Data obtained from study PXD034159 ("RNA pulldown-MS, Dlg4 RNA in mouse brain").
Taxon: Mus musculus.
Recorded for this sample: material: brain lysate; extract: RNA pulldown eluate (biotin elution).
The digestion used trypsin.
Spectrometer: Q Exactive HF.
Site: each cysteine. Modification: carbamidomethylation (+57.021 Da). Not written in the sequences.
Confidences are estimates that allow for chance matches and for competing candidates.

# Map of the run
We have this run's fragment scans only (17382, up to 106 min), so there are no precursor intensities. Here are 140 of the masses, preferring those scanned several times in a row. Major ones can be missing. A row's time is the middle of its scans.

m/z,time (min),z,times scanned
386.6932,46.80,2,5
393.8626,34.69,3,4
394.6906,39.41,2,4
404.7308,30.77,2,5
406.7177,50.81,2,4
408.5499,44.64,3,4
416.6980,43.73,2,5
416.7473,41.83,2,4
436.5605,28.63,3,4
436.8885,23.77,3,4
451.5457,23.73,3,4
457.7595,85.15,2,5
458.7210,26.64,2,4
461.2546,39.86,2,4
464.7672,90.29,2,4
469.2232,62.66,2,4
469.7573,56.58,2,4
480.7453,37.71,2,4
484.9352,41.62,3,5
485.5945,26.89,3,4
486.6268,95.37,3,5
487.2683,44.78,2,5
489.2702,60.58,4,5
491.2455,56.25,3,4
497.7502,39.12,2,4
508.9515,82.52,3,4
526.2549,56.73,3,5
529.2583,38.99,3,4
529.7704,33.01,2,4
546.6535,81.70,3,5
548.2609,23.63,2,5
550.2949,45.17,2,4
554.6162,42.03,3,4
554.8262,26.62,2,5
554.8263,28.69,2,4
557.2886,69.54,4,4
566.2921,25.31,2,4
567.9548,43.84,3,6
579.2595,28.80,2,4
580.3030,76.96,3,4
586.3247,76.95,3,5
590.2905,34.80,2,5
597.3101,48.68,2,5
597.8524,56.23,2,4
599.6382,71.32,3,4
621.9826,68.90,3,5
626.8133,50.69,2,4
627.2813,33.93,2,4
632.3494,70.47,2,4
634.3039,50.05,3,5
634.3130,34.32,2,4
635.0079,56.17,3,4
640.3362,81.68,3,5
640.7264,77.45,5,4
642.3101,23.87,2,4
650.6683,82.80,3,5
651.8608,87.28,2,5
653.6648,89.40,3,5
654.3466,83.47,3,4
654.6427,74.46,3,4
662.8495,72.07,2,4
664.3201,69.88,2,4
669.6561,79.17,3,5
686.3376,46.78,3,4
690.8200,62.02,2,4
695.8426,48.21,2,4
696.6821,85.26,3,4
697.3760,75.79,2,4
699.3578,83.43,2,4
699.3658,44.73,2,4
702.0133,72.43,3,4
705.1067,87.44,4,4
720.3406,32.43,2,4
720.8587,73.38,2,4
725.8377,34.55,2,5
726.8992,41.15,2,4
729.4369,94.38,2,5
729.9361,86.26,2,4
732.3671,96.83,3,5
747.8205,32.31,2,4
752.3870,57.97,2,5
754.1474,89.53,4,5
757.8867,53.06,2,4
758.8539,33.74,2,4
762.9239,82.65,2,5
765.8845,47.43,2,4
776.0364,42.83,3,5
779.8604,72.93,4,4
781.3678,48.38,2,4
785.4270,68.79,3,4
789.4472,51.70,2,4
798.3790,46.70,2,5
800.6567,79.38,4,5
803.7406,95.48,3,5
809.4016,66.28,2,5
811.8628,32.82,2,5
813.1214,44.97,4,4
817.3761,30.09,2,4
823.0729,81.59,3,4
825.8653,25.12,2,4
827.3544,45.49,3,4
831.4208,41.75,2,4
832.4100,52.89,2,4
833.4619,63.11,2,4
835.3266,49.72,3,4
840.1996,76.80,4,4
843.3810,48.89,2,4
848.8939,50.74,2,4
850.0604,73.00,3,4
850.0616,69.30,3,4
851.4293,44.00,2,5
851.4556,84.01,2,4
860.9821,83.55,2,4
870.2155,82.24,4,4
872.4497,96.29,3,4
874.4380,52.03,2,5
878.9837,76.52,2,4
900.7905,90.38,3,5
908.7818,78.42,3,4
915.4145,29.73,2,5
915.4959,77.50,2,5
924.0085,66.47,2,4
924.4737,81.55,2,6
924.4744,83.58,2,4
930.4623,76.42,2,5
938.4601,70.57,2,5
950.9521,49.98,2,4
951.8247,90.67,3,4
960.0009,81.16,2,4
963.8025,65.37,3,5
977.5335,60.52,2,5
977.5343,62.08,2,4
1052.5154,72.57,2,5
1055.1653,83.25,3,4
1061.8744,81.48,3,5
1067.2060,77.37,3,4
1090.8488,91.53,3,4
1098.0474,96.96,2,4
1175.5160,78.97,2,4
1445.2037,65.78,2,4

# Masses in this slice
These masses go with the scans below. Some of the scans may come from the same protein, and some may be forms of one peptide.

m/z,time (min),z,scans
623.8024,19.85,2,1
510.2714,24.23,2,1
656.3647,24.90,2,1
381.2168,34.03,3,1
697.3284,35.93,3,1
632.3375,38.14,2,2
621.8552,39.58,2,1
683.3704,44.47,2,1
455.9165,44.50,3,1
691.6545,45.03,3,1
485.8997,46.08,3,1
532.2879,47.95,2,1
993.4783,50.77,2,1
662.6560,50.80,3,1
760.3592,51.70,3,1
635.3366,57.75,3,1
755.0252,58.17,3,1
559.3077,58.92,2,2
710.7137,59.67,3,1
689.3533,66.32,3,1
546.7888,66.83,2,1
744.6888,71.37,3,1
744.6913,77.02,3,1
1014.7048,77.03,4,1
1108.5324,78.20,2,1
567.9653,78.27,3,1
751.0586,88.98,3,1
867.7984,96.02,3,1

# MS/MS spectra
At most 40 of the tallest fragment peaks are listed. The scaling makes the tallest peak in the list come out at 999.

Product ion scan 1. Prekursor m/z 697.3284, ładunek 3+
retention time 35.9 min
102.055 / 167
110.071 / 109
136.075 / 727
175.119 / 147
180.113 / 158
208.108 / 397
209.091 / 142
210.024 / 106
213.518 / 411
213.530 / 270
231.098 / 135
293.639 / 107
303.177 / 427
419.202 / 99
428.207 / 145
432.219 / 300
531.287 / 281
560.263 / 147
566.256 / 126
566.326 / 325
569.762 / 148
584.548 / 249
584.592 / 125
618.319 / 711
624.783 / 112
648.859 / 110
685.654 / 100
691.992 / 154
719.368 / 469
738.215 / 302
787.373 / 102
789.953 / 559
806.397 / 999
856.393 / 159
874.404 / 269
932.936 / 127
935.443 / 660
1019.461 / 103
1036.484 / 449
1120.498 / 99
Assignments: y1 +R at 175.119, y2 +Q at 303.177, y3 +E at 432.219, y4 +V at 531.287, y5 +S at 618.319, y6 +T at 719.368, y7 +S at 806.397, y8 +E at 935.443, y9 +T at 1036.484, y17^2 at 932.936, y9-NH3 at 1019.461, b2-H2O at 208.108, b2-NH3 at 209.091, b6-H2O^2 at 293.639, b8-NH3 at 787.373, b9-NH3 at 874.404, b11-NH3^2 at 569.762, internal-TE at 231.098, imm E at 102.055, imm H at 110.071, imm Y at 136.075
Interpretation: QPPGSHLSSYTESTSVEQR [0.99]
Source protein: Uncharacterized protein KIAA1671 (Kiaa1671, Q8BRV5)

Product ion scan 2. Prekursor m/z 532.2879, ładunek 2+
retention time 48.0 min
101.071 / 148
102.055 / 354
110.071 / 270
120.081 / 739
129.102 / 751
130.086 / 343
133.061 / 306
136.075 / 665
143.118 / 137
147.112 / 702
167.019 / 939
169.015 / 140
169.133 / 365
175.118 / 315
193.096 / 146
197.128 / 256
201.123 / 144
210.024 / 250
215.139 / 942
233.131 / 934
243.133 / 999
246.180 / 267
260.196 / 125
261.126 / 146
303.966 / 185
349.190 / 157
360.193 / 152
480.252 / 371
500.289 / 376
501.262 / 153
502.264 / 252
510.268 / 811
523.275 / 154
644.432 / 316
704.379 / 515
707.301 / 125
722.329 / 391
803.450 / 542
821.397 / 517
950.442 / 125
Assignments: y1 +K at 147.112, y2 +V at 246.180, y6 at 704.379, y7 +V at 803.450, b2 +M(+15.99)L at 261.126, b3 +V at 360.193, y1-H2O at 129.102, y1-NH3 at 130.086, b2-CH4SO at 197.128, a2 at 233.131, p-CH4SO^2 at 500.289, imm E at 102.055
Interpretation: M(+15.99)LVSEIEVK [0.99]
Source protein: Dystonin (Dst, Q91ZU6)
Probable co-eluting peptide: LEVNMQAMK (2+, m/z 532.27): b2 at 243.133, y3 at 349.190, y6 at 722.329, y7 at 821.397, y8 at 950.442

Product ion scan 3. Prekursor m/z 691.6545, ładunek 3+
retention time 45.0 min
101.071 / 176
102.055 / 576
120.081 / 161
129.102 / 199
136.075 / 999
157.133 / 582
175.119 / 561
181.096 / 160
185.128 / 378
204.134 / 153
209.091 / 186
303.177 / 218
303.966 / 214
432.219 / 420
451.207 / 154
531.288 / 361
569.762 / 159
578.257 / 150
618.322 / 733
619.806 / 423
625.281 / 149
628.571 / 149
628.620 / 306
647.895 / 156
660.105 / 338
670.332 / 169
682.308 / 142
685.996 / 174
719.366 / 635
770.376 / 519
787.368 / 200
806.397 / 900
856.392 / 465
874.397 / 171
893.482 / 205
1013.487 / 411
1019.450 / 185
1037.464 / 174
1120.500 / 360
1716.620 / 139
Compared with scan 1, this peptide measures about 17.02 Da lighter. Recurring here: that scan's y1, y2, y3, y4, y5, y6 and y7.
Assignments: y1 +R at 175.119, y2 +Q at 303.177, y3 +E at 432.219, y4 +V at 531.288, y5 +S at 618.322, y6 +T at 719.366, y7 +S at 806.397, b2 +(-17.03)-QP at 209.091, b8 at 787.368, b9 +S at 874.397, b10 +Y at 1037.464, b11^2 +T at 569.762, b9-H2O at 856.392, b10-H2O at 1019.450, b11-H2O at 1120.500, b12-H2O^2 at 625.281, a2 at 181.096, imm Q at 101.071, imm E at 102.055, imm Y at 136.075
Interpretation: (-17.03)-QPPGSHLSSYTESTSVEQR [0.99]
Source protein: Uncharacterized protein KIAA1671 (Kiaa1671, Q8BRV5)

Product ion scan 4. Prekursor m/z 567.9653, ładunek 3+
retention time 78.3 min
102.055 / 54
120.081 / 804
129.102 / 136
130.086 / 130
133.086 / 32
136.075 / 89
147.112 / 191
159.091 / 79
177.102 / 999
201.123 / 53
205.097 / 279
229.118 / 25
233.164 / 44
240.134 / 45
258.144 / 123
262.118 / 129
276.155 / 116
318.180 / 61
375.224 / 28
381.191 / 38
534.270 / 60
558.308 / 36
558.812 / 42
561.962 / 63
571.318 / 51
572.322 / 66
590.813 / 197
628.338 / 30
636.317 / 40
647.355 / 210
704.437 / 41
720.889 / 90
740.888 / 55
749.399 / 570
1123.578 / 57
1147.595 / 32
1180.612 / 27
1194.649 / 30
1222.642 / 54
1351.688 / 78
Assignments: y1 +K at 147.112, y11^2 at 647.355, y12^2 +F at 720.889, y13^2 +G at 749.399, b2 +GF at 205.097, b3 +G at 262.118, y1-H2O at 129.102, y1-NH3 at 130.086, y13-NH3^2 at 740.888, a2 at 177.102, p-H2O^3 at 561.962, internal-KQ(+0.98) at 258.144, imm F at 120.081
Interpretation: GFGFVDFITKQ(+0.98)DAKK [0.40]
Source protein: Probable RNA-binding protein 19 (Rbm19, Q8R3C6), if the peptide is right

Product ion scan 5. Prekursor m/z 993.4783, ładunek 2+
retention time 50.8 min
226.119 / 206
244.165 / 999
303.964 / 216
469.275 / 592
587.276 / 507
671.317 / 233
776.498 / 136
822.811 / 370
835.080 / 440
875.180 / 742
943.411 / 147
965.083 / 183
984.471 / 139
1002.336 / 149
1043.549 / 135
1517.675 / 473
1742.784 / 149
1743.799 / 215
Assignments: y2 +PK at 244.165, y4 +PQ at 469.275, y9 at 1043.549, b5 at 587.276, b9 at 943.411, b14 at 1517.675, b16 +PQ at 1742.784, p-H2O^2 at 984.471, internal-PQ at 226.119, b16 M+1 at 1743.799
Interpretation: RSEVDSPGDSLSWTPQPK [0.60]
Source protein: Uncharacterized protein KIAA1671 (Kiaa1671, Q8BRV5), if the peptide is right

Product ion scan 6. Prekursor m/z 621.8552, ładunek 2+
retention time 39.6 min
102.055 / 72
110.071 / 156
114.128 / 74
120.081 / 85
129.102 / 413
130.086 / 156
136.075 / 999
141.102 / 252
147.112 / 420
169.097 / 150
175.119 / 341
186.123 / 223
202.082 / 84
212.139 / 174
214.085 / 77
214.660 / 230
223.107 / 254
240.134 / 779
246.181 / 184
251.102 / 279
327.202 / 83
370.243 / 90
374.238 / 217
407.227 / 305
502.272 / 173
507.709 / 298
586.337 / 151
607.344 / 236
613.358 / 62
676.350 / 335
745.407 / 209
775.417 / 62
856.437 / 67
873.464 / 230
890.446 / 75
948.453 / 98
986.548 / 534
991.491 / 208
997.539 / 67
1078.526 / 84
Assignments: y1 +K at 147.112, y2 +V at 246.181, y8 at 873.464, y9 +I at 986.548, b3 +KQI at 370.243, y1-H2O at 129.102, y1-NH3 at 130.086, y8-NH3 at 856.437, b2-NH3 at 240.134, imm E at 102.055
Interpretation: KQIEALQGEVK [0.90]
Source protein: Early endosome antigen 1 (Eea1, Q8BL66)

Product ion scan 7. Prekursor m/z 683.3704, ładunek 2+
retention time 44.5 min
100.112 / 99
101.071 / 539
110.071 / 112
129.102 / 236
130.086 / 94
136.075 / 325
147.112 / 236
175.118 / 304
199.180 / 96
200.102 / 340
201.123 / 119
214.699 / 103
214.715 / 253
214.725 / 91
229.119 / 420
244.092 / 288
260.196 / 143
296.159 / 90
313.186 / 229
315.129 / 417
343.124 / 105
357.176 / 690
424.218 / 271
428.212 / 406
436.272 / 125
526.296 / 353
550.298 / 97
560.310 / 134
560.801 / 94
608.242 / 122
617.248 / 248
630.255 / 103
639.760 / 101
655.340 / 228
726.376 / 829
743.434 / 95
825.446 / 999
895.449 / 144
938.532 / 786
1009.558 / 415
Assignments: y1 +K at 147.112, y4 +HIE at 526.296, y5 +E at 655.340, y6 +A at 726.376, y7 +V at 825.446, y8 +L at 938.532, y9 +A at 1009.558, b2 +LD at 229.119, b3 +Q at 357.176, b4 +A at 428.212, y1-H2O at 129.102, y1-NH3 at 130.086, y10-H2O^2 at 560.310, y10-NH3^2 at 560.801, a2 at 201.123, internal-QA at 200.102, internal-DQ at 244.092, internal-QAL at 313.186, internal-DQA at 315.129, imm Q at 101.071, imm H at 110.071
Interpretation: LDQALVAEHIEK [0.98]
Source protein: RAS guanyl-releasing protein 2 (Rasgrp2, Q9QUG9)

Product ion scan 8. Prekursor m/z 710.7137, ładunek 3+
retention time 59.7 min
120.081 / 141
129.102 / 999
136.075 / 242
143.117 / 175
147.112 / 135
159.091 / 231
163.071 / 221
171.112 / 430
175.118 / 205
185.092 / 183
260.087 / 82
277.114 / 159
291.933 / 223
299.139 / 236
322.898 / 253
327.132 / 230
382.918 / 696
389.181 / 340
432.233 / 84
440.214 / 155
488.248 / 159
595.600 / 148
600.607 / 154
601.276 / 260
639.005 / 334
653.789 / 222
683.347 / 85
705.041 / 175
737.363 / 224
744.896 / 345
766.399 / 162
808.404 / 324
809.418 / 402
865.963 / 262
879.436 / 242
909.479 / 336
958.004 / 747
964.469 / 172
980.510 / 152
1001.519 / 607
Assignments: y1 +R at 175.118, y14^2 at 744.896, y15^2 +E at 809.418, y16^2 +L at 865.963, y17^2 +S at 909.479, y18^2 +P at 958.004, y18^3 at 639.005, y19^2 +S at 1001.519, p-NH3^3 at 705.041, imm F at 120.081
Interpretation: KSPSLESLSRPPSLGFGNTR [0.90]
Source protein: Cytospin-B (Specc1, Q5SXY1)

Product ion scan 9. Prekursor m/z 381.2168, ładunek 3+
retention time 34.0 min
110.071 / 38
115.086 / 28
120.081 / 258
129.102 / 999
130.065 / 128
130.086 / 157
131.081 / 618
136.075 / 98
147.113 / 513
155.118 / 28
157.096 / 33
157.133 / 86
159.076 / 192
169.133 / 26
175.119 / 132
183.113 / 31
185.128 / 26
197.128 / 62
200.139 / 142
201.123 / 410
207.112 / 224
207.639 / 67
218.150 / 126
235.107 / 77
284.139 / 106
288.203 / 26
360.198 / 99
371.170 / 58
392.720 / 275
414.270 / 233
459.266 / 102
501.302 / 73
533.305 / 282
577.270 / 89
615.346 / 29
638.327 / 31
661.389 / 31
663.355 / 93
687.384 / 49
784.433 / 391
Assignments: y1 +K at 147.113, y2 +A at 218.150, y4 +PV at 414.270, y4^2 at 207.639, y5 +S at 501.302, y6 +W at 687.384, y7 +P at 784.433, y7^2 at 392.720, b2 +SA at 159.076, y1-H2O at 129.102, y1-NH3 at 130.086, y2-H2O at 200.139, y2-NH3 at 201.123, a2 at 131.081, internal-PV-CO at 169.133, internal-PV at 197.128, internal-PW at 284.139, internal-PWS at 371.170, internal-PWSPVA at 638.327
Interpretation: SAAKPWSPVAK [0.99]
Source protein: Cytospin-B (Specc1, Q5SXY1)

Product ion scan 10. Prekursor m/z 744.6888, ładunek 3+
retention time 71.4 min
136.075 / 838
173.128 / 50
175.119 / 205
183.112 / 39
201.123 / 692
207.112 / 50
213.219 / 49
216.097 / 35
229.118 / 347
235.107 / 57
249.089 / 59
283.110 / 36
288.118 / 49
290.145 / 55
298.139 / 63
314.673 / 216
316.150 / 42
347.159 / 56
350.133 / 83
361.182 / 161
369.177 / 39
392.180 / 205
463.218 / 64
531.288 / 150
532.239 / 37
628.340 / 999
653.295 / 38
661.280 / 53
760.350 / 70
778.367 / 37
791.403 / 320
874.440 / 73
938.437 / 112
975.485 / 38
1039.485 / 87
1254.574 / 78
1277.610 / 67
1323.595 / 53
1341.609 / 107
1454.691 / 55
Assignments: y1 +R at 175.119, y2 +D at 290.145, y3 +A at 361.182, y5 +GI at 531.288, y6 +P at 628.340, y6^2 at 314.673, y7 +Y at 791.403, y8 +M(+15.99) at 938.437, y9 +T at 1039.485, y12 +GGT at 1254.574, y13 +S at 1341.609, y14 +L at 1454.691, b2 +DL at 229.118, b3 +Y at 392.180, b4 +A at 463.218, y8-CH4SO at 874.440, y9-CH4SO at 975.485, y13-CH4SO at 1277.610, y13-H2O at 1323.595, b6-NH3 at 661.280, b7-NH3 at 760.350, a2 at 201.123, internal-YA-CO at 207.112, internal-NT at 216.097, internal-YA at 235.107, internal-TM(+15.99) at 249.089, imm Y at 136.075
Interpretation: DLYANTVLSGGTTM(+15.99)YPGIADR at M+1 [0.90]
Source protein: Actin, cytoplasmic 2 (Actg1, P63260) (or a close relative)

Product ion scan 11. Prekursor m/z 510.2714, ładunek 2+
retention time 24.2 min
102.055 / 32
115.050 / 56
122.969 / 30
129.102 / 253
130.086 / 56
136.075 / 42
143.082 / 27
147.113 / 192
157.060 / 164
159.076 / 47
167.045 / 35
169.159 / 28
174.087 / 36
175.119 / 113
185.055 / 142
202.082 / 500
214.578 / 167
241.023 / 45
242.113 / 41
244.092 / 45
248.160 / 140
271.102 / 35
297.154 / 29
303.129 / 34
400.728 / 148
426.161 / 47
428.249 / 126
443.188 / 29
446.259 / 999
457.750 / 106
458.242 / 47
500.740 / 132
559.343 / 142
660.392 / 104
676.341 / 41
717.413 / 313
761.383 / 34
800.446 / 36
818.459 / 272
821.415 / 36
Assignments: y1 +K at 147.113, y2 +T at 248.160, y4 +PT at 446.259, y5 +I at 559.343, y6 +T at 660.392, y7 +G at 717.413, y8 +T at 818.459, b2 +SN at 202.082, b3 +T at 303.129, y1-H2O at 129.102, y1-NH3 at 130.086, y4-H2O at 428.249, y8-H2O at 800.446, y8-H2O^2 at 400.728, y9-H2O^2 at 457.750, y9-NH3^2 at 458.242, b2-NH3 at 185.055, b5-H2O at 443.188, a2 at 174.087, internal-TG at 159.076
Interpretation: SNTGTIPTTK [0.99]
Source protein: Cytospin-B (Specc1, Q5SXY1)

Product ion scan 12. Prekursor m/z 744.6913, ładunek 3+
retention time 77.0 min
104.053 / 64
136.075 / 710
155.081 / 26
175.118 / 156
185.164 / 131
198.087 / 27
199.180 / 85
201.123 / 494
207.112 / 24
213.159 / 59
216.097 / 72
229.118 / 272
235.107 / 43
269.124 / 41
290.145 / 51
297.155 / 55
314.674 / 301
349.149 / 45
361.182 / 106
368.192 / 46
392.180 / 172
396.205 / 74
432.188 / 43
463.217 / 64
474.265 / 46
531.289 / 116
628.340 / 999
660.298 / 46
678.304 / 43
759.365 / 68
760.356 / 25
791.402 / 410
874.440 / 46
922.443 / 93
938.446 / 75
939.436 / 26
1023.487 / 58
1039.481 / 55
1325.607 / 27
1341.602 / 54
Assignments: y1 +R at 175.118, y2 +D at 290.145, y3 +A at 361.182, y4 +I at 474.265, y5 +G at 531.289, y6 +P at 628.340, y6^2 at 314.674, y7 +Y at 791.402, y7^2 at 396.205, y8 +M(+15.99) at 938.446, y9 +T at 1039.481, y13 at 1341.602, b2 +DL at 229.118, b3 +Y at 392.180, b4 +A at 463.217, b6 +NT at 678.304, y8-CH4SO at 874.440, b6-H2O at 660.298, b7-H2O at 759.365, b7-NH3 at 760.356, a2 at 201.123, internal-PG at 155.081, internal-VL-CO at 185.164, internal-NT-H2O at 198.087, internal-YA-CO at 207.112, internal-VL at 213.159, internal-NT at 216.097, internal-YA at 235.107, internal-YAN at 349.149, imm M at 104.053, imm Y at 136.075
Interpretation: DLYANTVLSGGTTM(+15.99)YPGIADR at M+1 [0.90]
Source protein: Actin, cytoplasmic 2 (Actg1, P63260) (or a close relative)

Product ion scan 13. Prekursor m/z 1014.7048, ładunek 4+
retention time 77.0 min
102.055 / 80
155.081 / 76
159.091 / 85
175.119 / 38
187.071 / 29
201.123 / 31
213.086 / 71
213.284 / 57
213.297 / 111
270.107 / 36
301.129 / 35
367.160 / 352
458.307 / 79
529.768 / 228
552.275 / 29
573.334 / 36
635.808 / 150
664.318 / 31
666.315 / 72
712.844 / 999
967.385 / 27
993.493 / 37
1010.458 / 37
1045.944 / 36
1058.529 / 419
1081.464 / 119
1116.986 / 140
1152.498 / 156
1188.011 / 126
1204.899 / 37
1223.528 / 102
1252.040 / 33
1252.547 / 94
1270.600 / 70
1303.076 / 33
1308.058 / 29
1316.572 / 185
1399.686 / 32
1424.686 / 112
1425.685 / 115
Assignments: y1 +R at 175.119, y4 +GLL at 458.307, y5 +D at 573.334, y9 at 1058.529, y9^2 at 529.768, y11 +PD at 1270.600, y11^2 at 635.808, y12^2 +G at 664.318, y13 +P at 1424.686, y13^2 at 712.844, y25^2 at 1303.076, b17^2 at 1045.944, b18^2 +A at 1081.464, b19^2 +A at 1116.986, b20^2 +A at 1152.498, b21^2 +A at 1188.011, b22^2 +A at 1223.528, b23^2 +G at 1252.040, b24^2 +E at 1316.572, b24-NH3^2 at 1308.058, p-NH3^4 at 1010.458, internal-PG at 155.081, internal-GE at 187.071, internal-PD at 213.086, internal-GPD at 270.107, internal-PGPD at 367.160, imm E at 102.055, b23^2 M+1 at 1252.547, y13 M+1 at 1425.685
Interpretation: VDIDEFDENKFVDEHEEAAAAAGEPGPDPCEVDGLLR [0.90]
Source protein: Actin-related protein 2/3 complex subunit 5-like protein (Arpc5l, Q9D898)

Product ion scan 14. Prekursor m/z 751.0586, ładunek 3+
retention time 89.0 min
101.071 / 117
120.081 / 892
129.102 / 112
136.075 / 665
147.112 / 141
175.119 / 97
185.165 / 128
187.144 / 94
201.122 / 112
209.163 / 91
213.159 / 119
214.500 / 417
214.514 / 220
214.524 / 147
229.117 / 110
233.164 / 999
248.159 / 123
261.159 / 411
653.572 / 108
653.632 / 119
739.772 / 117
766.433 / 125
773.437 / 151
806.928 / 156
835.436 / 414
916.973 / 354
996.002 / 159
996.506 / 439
Assignments: y1 +K at 147.112, y2 +T at 248.159, y7 at 773.437, y14^2 at 806.928, y15^2 +G at 835.436, y16^2 +Y at 916.973, y18^2 +SA at 996.002, b2 +LF at 261.159, y1-H2O at 129.102, a2 at 233.164, internal-LS at 201.122, internal-ID at 229.117, imm F at 120.081, imm Y at 136.075
Interpretation: LFSAYGPLSELHYPIDSLTK [0.90]
Source protein: Probable RNA-binding protein 19 (Rbm19, Q8R3C6)

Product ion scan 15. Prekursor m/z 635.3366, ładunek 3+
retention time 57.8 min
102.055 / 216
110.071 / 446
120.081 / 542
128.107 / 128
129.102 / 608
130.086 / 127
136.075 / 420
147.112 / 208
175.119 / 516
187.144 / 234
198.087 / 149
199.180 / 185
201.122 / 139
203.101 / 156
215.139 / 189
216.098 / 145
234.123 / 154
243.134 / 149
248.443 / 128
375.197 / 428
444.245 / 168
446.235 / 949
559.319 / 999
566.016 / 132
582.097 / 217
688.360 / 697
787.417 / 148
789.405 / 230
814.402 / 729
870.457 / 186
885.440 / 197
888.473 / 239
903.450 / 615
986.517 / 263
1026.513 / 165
Assignments: -
Interpretation: unassigned

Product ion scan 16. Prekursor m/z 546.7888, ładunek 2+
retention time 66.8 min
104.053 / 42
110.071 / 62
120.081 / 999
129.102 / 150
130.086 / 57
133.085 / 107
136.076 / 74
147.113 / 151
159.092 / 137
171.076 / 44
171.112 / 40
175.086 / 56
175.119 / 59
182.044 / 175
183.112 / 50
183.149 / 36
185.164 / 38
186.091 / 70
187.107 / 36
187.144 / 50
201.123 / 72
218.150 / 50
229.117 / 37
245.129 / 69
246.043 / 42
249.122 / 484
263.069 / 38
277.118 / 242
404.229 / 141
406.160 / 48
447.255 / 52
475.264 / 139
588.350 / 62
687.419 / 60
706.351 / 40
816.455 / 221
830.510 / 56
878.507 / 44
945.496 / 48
Assignments: y1 +K at 147.113, y2 +A at 218.150, y3 +W at 404.229, y4 +A at 475.264, y5 +L at 588.350, y6 +V at 687.419, y7 +E at 816.455, y8 +E at 945.496, b2 +FE at 277.118, b3 +E at 406.160, y1-H2O at 129.102, y1-NH3 at 130.086, y2-NH3 at 201.123, a2 at 249.122, internal-EV at 229.117, imm F at 120.081, imm W at 159.092
Interpretation: FEEVLAWAK [0.99]
Source protein: Dystonin (Dst, Q91ZU6)

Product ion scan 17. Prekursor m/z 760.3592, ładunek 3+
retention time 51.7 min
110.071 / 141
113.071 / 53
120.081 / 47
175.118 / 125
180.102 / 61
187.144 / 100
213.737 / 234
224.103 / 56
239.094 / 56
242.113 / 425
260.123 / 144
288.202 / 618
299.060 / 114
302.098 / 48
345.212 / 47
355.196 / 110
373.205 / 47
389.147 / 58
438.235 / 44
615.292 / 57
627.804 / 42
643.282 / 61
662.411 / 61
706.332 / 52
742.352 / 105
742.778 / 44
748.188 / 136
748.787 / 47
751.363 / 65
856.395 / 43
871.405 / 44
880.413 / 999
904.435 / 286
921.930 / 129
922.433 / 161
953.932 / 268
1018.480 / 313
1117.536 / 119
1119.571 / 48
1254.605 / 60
Assignments: y1 +R at 175.118, y2 +L at 288.202, y6 at 706.332, y8 +PT at 904.435, y9 +N at 1018.480, y10 +V at 1117.536, y11 +H at 1254.605, y11^2 at 627.804, y16^2 at 880.413, y17^2 +M(+15.99) at 953.932, b3 +AST at 260.123, b4 +I at 373.205, y16-H2O^2 at 871.405, y17-CH4SO^2 at 921.930, b3-H2O at 242.113, b4-H2O at 355.196, a4 at 345.212, internal-PSSSFH at 643.282, imm H at 110.071, imm F at 120.081, y17-CH4SO^2 M+1 at 922.433
Interpretation: ASTIM(+15.99)PSSSFHVNPTSSEDLR [0.99]
Source protein: Rab11 family-interacting protein 2 (Rab11fip2, G3XA57)

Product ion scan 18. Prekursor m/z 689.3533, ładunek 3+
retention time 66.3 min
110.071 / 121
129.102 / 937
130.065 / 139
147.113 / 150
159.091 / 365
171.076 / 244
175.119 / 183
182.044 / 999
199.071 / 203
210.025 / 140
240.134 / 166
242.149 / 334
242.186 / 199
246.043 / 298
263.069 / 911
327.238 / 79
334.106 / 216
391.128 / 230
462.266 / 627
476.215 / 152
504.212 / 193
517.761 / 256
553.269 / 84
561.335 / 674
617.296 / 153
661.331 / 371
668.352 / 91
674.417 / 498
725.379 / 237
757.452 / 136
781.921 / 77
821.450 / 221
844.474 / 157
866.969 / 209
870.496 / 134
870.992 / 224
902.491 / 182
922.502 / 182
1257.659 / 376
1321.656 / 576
Assignments: y1 +R at 175.119, y4 +SSL at 462.266, y5 +V at 561.335, y6 +L at 674.417, y7 +M(+15.99) at 821.450, y8 +T at 922.502, y12 at 1321.656, y12^2 at 661.331, y13^2 +K at 725.379, y14^2 +L at 781.921, y16^2 +GL at 866.969, y17^2 +A at 902.491, b2 +DM(+15.99) at 263.069, b3 +A at 334.106, b4 +G at 391.128, b5 +L at 504.212, b6 +L at 617.296, y7-CH4SO at 757.452, y12-CH4SO at 1257.659, y17-CH4SO^2 at 870.496, b2-CH4SO at 199.071, a5 at 476.215, internal-PAA at 240.134, internal-AGL at 242.149, internal-LK at 242.186, y17-CH4SO^2 M+1 at 870.992
Interpretation: DM(+15.99)AGLLKPAACTM(+15.99)LVSSLR [0.99]
Source protein: Pyruvate carboxylase, mitochondrial (Pc, Q05920)

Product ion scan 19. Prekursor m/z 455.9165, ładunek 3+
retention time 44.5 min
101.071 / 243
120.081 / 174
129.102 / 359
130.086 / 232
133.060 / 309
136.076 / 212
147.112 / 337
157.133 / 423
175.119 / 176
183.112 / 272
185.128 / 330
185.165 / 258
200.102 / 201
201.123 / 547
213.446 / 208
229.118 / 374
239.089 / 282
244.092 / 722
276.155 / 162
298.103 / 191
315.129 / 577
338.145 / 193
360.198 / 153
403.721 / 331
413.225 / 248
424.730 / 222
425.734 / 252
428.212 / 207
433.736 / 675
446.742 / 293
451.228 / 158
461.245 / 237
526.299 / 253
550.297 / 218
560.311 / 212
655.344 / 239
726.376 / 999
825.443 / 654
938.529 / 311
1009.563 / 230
The same neutral mass as scan 7, in a different charge state and at about the same time. Shared peaks include scan 7's b4, y1, y4, y5, y6, y7, y8 and y9.
Assignments: y1 +K at 147.112, y2 +E at 276.155, y4 +HI at 526.299, y5 +E at 655.344, y6 +A at 726.376, y7 +V at 825.443, y7^2 at 413.225, y8 +L at 938.529, y9 +A at 1009.563, b2 +LD at 229.118, b4 +QA at 428.212, y1-H2O at 129.102, y1-NH3 at 130.086, y10-H2O^2 at 560.311, a2 at 201.123, internal-DQA at 315.129, internal-AEH at 338.145, internal-AEHI at 451.228, imm Q at 101.071
Interpretation: LDQALVAEHIEK [0.99]
Source protein: RAS guanyl-releasing protein 2 (Rasgrp2, Q9QUG9)

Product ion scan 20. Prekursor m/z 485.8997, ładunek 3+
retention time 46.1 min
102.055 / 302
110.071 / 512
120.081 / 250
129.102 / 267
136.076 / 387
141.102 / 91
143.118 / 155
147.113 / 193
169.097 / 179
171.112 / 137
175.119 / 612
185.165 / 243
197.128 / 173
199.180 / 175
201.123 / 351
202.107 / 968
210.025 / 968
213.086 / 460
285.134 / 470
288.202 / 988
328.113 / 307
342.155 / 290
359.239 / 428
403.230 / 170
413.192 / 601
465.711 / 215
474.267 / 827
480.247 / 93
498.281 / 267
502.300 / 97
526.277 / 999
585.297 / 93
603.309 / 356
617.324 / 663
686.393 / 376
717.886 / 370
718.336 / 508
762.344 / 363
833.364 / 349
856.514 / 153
Assignments: y1 +R at 175.119, y2 +L at 288.202, y3 +A at 359.239, y4 +D at 474.267, y5 +E at 603.309, y6 +D at 718.336, y7 +D at 833.364, y8^2 +P at 465.711, b2 +FH at 285.134, b3 +G at 342.155, b4 +A at 413.192, b5 +L at 526.277, y5-H2O at 585.297, a5 at 498.281, internal-PD at 213.086, internal-PDD at 328.113, imm E at 102.055, imm H at 110.071, imm F at 120.081
Interpretation: FHGALPDDEDALR [0.99]
Source protein: Dystonin (Dst, Q91ZU6)

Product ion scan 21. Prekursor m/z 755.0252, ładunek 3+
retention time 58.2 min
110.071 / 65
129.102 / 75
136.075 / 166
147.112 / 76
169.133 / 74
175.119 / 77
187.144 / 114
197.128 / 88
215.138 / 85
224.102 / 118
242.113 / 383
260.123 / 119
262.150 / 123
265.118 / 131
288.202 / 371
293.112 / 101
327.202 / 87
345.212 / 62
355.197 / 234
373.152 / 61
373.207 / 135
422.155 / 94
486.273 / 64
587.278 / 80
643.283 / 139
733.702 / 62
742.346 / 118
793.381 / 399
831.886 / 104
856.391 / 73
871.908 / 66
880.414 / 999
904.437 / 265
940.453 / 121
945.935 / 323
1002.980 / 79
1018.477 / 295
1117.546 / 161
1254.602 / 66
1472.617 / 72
Against scan 17, this peptide measures about 16.00 Da lighter. Shared peaks include that scan's b4, y1, y2, y8, y9, y10, y11 and y16^2. Shifted by that mass, divided by the ion's charge: that scan's y17^2 to 945.935.
Assignments: y1 +R at 175.119, y2 +L at 288.202, y8 at 904.437, y9 +N at 1018.477, y10 +V at 1117.546, y11 +H at 1254.602, y15^2 at 831.886, y16^2 +P at 880.414, y17^2 +M at 945.935, b3 +AST at 260.123, b4 +I at 373.207, y16-NH3^2 at 871.908, b3-H2O at 242.113, b4-H2O at 355.197, a4 at 345.212, internal-TI-CO at 187.144, internal-TI-H2O at 197.128, internal-TI at 215.138, internal-PSSSFH at 643.283, imm H at 110.071
Interpretation: ASTIMPSSSFHVNPTSSEDLR [0.99]
Source protein: Rab11 family-interacting protein 2 (Rab11fip2, G3XA57)

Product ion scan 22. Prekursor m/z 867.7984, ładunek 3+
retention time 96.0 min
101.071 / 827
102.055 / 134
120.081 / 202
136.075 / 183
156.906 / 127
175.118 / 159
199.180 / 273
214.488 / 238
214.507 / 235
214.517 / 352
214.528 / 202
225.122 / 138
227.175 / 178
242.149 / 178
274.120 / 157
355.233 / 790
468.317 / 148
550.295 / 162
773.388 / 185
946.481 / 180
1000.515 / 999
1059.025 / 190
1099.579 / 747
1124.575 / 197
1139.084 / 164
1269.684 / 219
Assignments: y1 +R at 175.118, y7 at 773.388, y10 +GGL at 1000.515, y11 +V at 1099.579, y11^2 at 550.295, y13 +AV at 1269.684, y18^2 at 946.481, b2 +LL at 227.175, b3 +Q at 355.233, b4 +L at 468.317, y20-NH3^2 at 1059.025, a2 at 199.180, internal-LQ at 242.149, imm Q at 101.071, imm F at 120.081
Interpretation: LLQLQNFNTLM(+15.99)AVVGGLSHSSISR [0.90]
Source protein: RAS guanyl-releasing protein 2 (Rasgrp2, Q9QUG9)

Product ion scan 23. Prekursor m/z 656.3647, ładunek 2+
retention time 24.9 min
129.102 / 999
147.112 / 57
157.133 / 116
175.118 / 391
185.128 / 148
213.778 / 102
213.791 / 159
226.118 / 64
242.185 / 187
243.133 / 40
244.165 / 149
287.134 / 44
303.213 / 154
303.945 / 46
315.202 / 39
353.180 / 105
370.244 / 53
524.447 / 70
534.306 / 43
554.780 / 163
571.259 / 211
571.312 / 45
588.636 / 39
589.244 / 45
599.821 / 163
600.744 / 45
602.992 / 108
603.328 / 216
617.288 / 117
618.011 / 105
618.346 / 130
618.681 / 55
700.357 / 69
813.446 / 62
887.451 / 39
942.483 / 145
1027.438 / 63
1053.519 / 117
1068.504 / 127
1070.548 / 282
Assignments: y1 +K at 147.112, y2 +P at 244.165, y3 +A at 315.202, y5 +QQ at 571.312, y6 +E at 700.357, y7 +I at 813.446, y8 +E at 942.483, y9 +Q at 1070.548, y10^2 +K at 599.821, b2 +LK at 242.185, b3 +Q at 370.244, y1-H2O at 129.102, y9-NH3 at 1053.519
Interpretation: LKQEIEQQAPK [0.99]
Source protein: Dystonin (Dst, Q91ZU6)

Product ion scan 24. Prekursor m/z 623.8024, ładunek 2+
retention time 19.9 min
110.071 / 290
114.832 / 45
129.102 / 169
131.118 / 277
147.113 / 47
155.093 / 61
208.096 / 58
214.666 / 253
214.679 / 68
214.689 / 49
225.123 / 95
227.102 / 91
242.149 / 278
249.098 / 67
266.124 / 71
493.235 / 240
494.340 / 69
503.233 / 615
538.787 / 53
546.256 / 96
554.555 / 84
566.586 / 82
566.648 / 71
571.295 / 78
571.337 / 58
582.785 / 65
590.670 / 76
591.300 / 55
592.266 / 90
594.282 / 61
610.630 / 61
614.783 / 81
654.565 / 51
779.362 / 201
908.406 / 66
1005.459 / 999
Assignments: y5 at 493.235, y6 +T at 594.282, y8 +GQ at 779.362, y9 +E at 908.406, y10 +P at 1005.459, y10^2 at 503.233, b2 +LQ at 242.149, b2-NH3 at 225.123, internal-PE at 227.102
Interpretation: LQPEGQTSGSSR [0.90]
Source protein: Liprin-alpha-3 (Ppfia3, P60469)

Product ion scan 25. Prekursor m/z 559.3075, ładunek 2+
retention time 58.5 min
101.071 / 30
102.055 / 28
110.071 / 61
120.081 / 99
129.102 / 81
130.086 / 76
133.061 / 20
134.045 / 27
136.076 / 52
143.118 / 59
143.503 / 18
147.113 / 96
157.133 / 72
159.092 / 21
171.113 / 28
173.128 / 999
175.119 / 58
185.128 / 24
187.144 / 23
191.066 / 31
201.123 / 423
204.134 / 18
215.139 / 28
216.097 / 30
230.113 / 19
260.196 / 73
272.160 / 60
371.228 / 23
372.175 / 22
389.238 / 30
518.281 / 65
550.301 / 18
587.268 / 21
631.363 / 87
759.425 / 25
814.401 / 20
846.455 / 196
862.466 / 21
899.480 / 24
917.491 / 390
Assignments: y1 +K at 147.113, y2 +I at 260.196, y3 +E at 389.238, y4 +E at 518.281, y5 +L at 631.363, y6 +Q at 759.425, y7 +S at 846.455, y8 +A at 917.491, b2 +SL at 201.123, b3 +A at 272.160, y1-H2O at 129.102, y1-NH3 at 130.086, y3-H2O at 371.228, y8-H2O at 899.480, a2 at 173.128, p-H2O^2 at 550.301, internal-LA-CO at 157.133, internal-LA at 185.128, internal-SQ at 216.097, internal-LEE at 372.175, imm Q at 101.071, imm E at 102.055
Interpretation: SLASQLEEIK [0.99]
Source protein: Leucine zipper protein 1 (Luzp1, Q8R4U7)

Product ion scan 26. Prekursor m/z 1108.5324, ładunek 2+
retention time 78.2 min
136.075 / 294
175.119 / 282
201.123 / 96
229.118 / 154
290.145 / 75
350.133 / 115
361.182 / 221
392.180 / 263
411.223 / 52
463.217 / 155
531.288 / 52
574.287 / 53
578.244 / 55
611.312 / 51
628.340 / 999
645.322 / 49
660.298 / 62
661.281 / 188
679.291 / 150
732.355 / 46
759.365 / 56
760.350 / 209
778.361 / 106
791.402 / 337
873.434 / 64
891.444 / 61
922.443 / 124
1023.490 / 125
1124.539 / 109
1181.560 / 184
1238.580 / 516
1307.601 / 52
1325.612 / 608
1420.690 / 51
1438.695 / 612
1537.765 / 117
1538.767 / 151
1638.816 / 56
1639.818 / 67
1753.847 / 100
Assignments: y1 +R at 175.119, y2 +D at 290.145, y3 +A at 361.182, y5 +GI at 531.288, y6 +P at 628.340, y7 +Y at 791.402, y8 +M at 922.443, y9 +T at 1023.490, y10 +T at 1124.539, y11 +G at 1181.560, y12 +G at 1238.580, y13 +S at 1325.612, y14 +L at 1438.695, y15 +V at 1537.765, y16 +T at 1638.816, b2 +DL at 229.118, b3 +Y at 392.180, b4 +A at 463.217, y6-NH3 at 611.312, y13-H2O at 1307.601, y14-H2O at 1420.690, b6-H2O at 660.298, b6-NH3 at 661.281, b7-H2O at 759.365, b7-NH3 at 760.350, b8-NH3 at 873.434, a2 at 201.123, imm Y at 136.075, y15 M+1 at 1538.767, y16 M+1 at 1639.818
Interpretation: DLYANTVLSGGTTMYPGIADR at M+1 [0.90]
Source protein: Actin, cytoplasmic 2 (Actg1, P63260) (or a close relative)

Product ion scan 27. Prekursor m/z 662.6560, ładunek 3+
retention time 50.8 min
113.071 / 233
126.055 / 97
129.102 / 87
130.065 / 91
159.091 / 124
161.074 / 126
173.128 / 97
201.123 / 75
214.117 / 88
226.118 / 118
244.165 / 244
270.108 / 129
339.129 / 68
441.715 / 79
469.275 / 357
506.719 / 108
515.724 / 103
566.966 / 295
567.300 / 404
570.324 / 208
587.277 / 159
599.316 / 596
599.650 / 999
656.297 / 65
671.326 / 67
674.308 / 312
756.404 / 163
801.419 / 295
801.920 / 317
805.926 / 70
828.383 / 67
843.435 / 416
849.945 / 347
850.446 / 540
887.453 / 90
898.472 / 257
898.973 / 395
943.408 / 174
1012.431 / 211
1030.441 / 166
Assignments: y2 +PK at 244.165, y4 +PQ at 469.275, y5 +T at 570.324, y6 +W at 756.404, y7 +S at 843.435, b5 at 587.277, b6 +S at 674.308, b8 +PG at 828.383, b9 +D at 943.408, b10 +S at 1030.441, b10^2 at 515.724, y1-H2O at 129.102, b6-H2O at 656.297, b10-H2O at 1012.431, b10-H2O^2 at 506.719, internal-PGD at 270.108, imm W at 159.091
Interpretation: RSEVDSPGDSLSWTPQPK [0.99]
Source protein: Uncharacterized protein KIAA1671 (Kiaa1671, Q8BRV5)

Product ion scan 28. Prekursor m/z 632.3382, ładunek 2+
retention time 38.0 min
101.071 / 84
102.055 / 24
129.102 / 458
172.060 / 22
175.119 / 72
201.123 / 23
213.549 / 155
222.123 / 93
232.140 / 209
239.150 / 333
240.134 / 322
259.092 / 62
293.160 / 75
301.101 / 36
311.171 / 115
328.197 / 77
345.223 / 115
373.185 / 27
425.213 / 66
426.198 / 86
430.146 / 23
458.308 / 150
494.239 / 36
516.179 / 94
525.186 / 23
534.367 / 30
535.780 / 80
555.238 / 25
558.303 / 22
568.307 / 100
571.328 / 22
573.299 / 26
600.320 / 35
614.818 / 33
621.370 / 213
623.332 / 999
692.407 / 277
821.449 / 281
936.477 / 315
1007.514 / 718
Assignments: y1 +R at 175.119, y2 +G at 232.140, y3 +I at 345.223, y4 +L at 458.308, y5 +Y at 621.370, y6 +A at 692.407, y7 +E at 821.449, y8 +D at 936.477, y9 +A at 1007.514, y10^2 +K at 568.307, b3 +QKA at 328.197, b2-H2O at 239.150, b2-NH3 at 240.134, b3-NH3 at 311.171, b4-H2O at 425.213, b4-NH3 at 426.198, b5-NH3 at 555.238, a1 at 101.071, p-H2O^2 at 623.332, imm E at 102.055
Interpretation: QKADEAYLIGR [0.99]
Source protein: Pyruvate carboxylase, mitochondrial (Pc, Q05920)

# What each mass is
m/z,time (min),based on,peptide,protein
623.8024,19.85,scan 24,LQPEGQTSGSSR,Ppfia3
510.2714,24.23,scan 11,SNTGTIPTTK,Specc1
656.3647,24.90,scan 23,LKQEIEQQAPK,Dst
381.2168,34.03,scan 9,SAAKPWSPVAK,Specc1
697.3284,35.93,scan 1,QPPGSHLSSYTESTSVEQR,Kiaa1671
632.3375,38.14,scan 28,QKADEAYLIGR,Pc
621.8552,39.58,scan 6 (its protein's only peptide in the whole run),KQIEALQGEVK,Eea1 (rests on one peptide)
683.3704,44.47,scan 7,LDQALVAEHIEK,Rasgrp2
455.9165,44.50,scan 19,LDQALVAEHIEK,Rasgrp2
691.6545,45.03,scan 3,(-17.03)-QPPGSHLSSYTESTSVEQR,Kiaa1671
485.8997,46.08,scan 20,FHGALPDDEDALR,Dst
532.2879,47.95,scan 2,M(+15.99)LVSEIEVK,Dst
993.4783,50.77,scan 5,RSEVDSPGDSLSWTPQPK (uncertain),"Kiaa1671, if the peptide is right"
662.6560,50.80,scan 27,RSEVDSPGDSLSWTPQPK,Kiaa1671
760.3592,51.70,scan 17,ASTIM(+15.99)PSSSFHVNPTSSEDLR,Rab11fip2
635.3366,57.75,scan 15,unknown,-
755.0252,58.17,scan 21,ASTIMPSSSFHVNPTSSEDLR,Rab11fip2
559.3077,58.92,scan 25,SLASQLEEIK,Luzp1
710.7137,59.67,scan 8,KSPSLESLSRPPSLGFGNTR,Specc1
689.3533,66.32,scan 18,DM(+15.99)AGLLKPAACTM(+15.99)LVSSLR,Pc
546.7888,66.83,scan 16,FEEVLAWAK,Dst
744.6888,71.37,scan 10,DLYANTVLSGGTTM(+15.99)YPGIADR at M+1,Actg1 (or a close relative)
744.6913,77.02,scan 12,DLYANTVLSGGTTM(+15.99)YPGIADR at M+1,Actg1 (or a close relative)
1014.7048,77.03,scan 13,VDIDEFDENKFVDEHEEAAAAAGEPGPDPCEVDGLLR,Arpc5l
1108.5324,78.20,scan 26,DLYANTVLSGGTTMYPGIADR at M+1,Actg1 (or a close relative)
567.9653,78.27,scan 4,GFGFVDFITKQ(+0.98)DAKK (only a guess),"Rbm19, if the peptide is right"
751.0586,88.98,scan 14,LFSAYGPLSELHYPIDSLTK,Rbm19
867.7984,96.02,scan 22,LLQLQNFNTLM(+15.99)AVVGGLSHSSISR,Rasgrp2

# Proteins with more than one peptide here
- Scans 1, 3 and 27: 2 peptides of Uncharacterized protein KIAA1671 (Kiaa1671, Q8BRV5). These scans cover residues 75-93 and 241-258 of its 308 residues. Scan 5 may belong here too.
- Scans 2, 16, 20 and 23: 4 peptides of Dystonin (Dst, Q91ZU6). These scans cover residues 1335-1343, 4713-4723, 6769-6781 and 6834-6842 of its 7393 residues.
- Scans 7, 19 and 22: 2 peptides of RAS guanyl-releasing protein 2 (Rasgrp2, Q9QUG9). These scans cover residues 234-257 and 418-429 of its 608 residues.
- Scans 8, 9 and 11: 3 peptides of Cytospin-B (Specc1, Q5SXY1). These scans cover residues 3-13, 91-100 and 911-930 of its 1067 residues.
- Scans 18 and 28: 2 peptides of Pyruvate carboxylase, mitochondrial (Pc, Q05920). These scans cover residues 78-88 and 742-760 of its 1178 residues.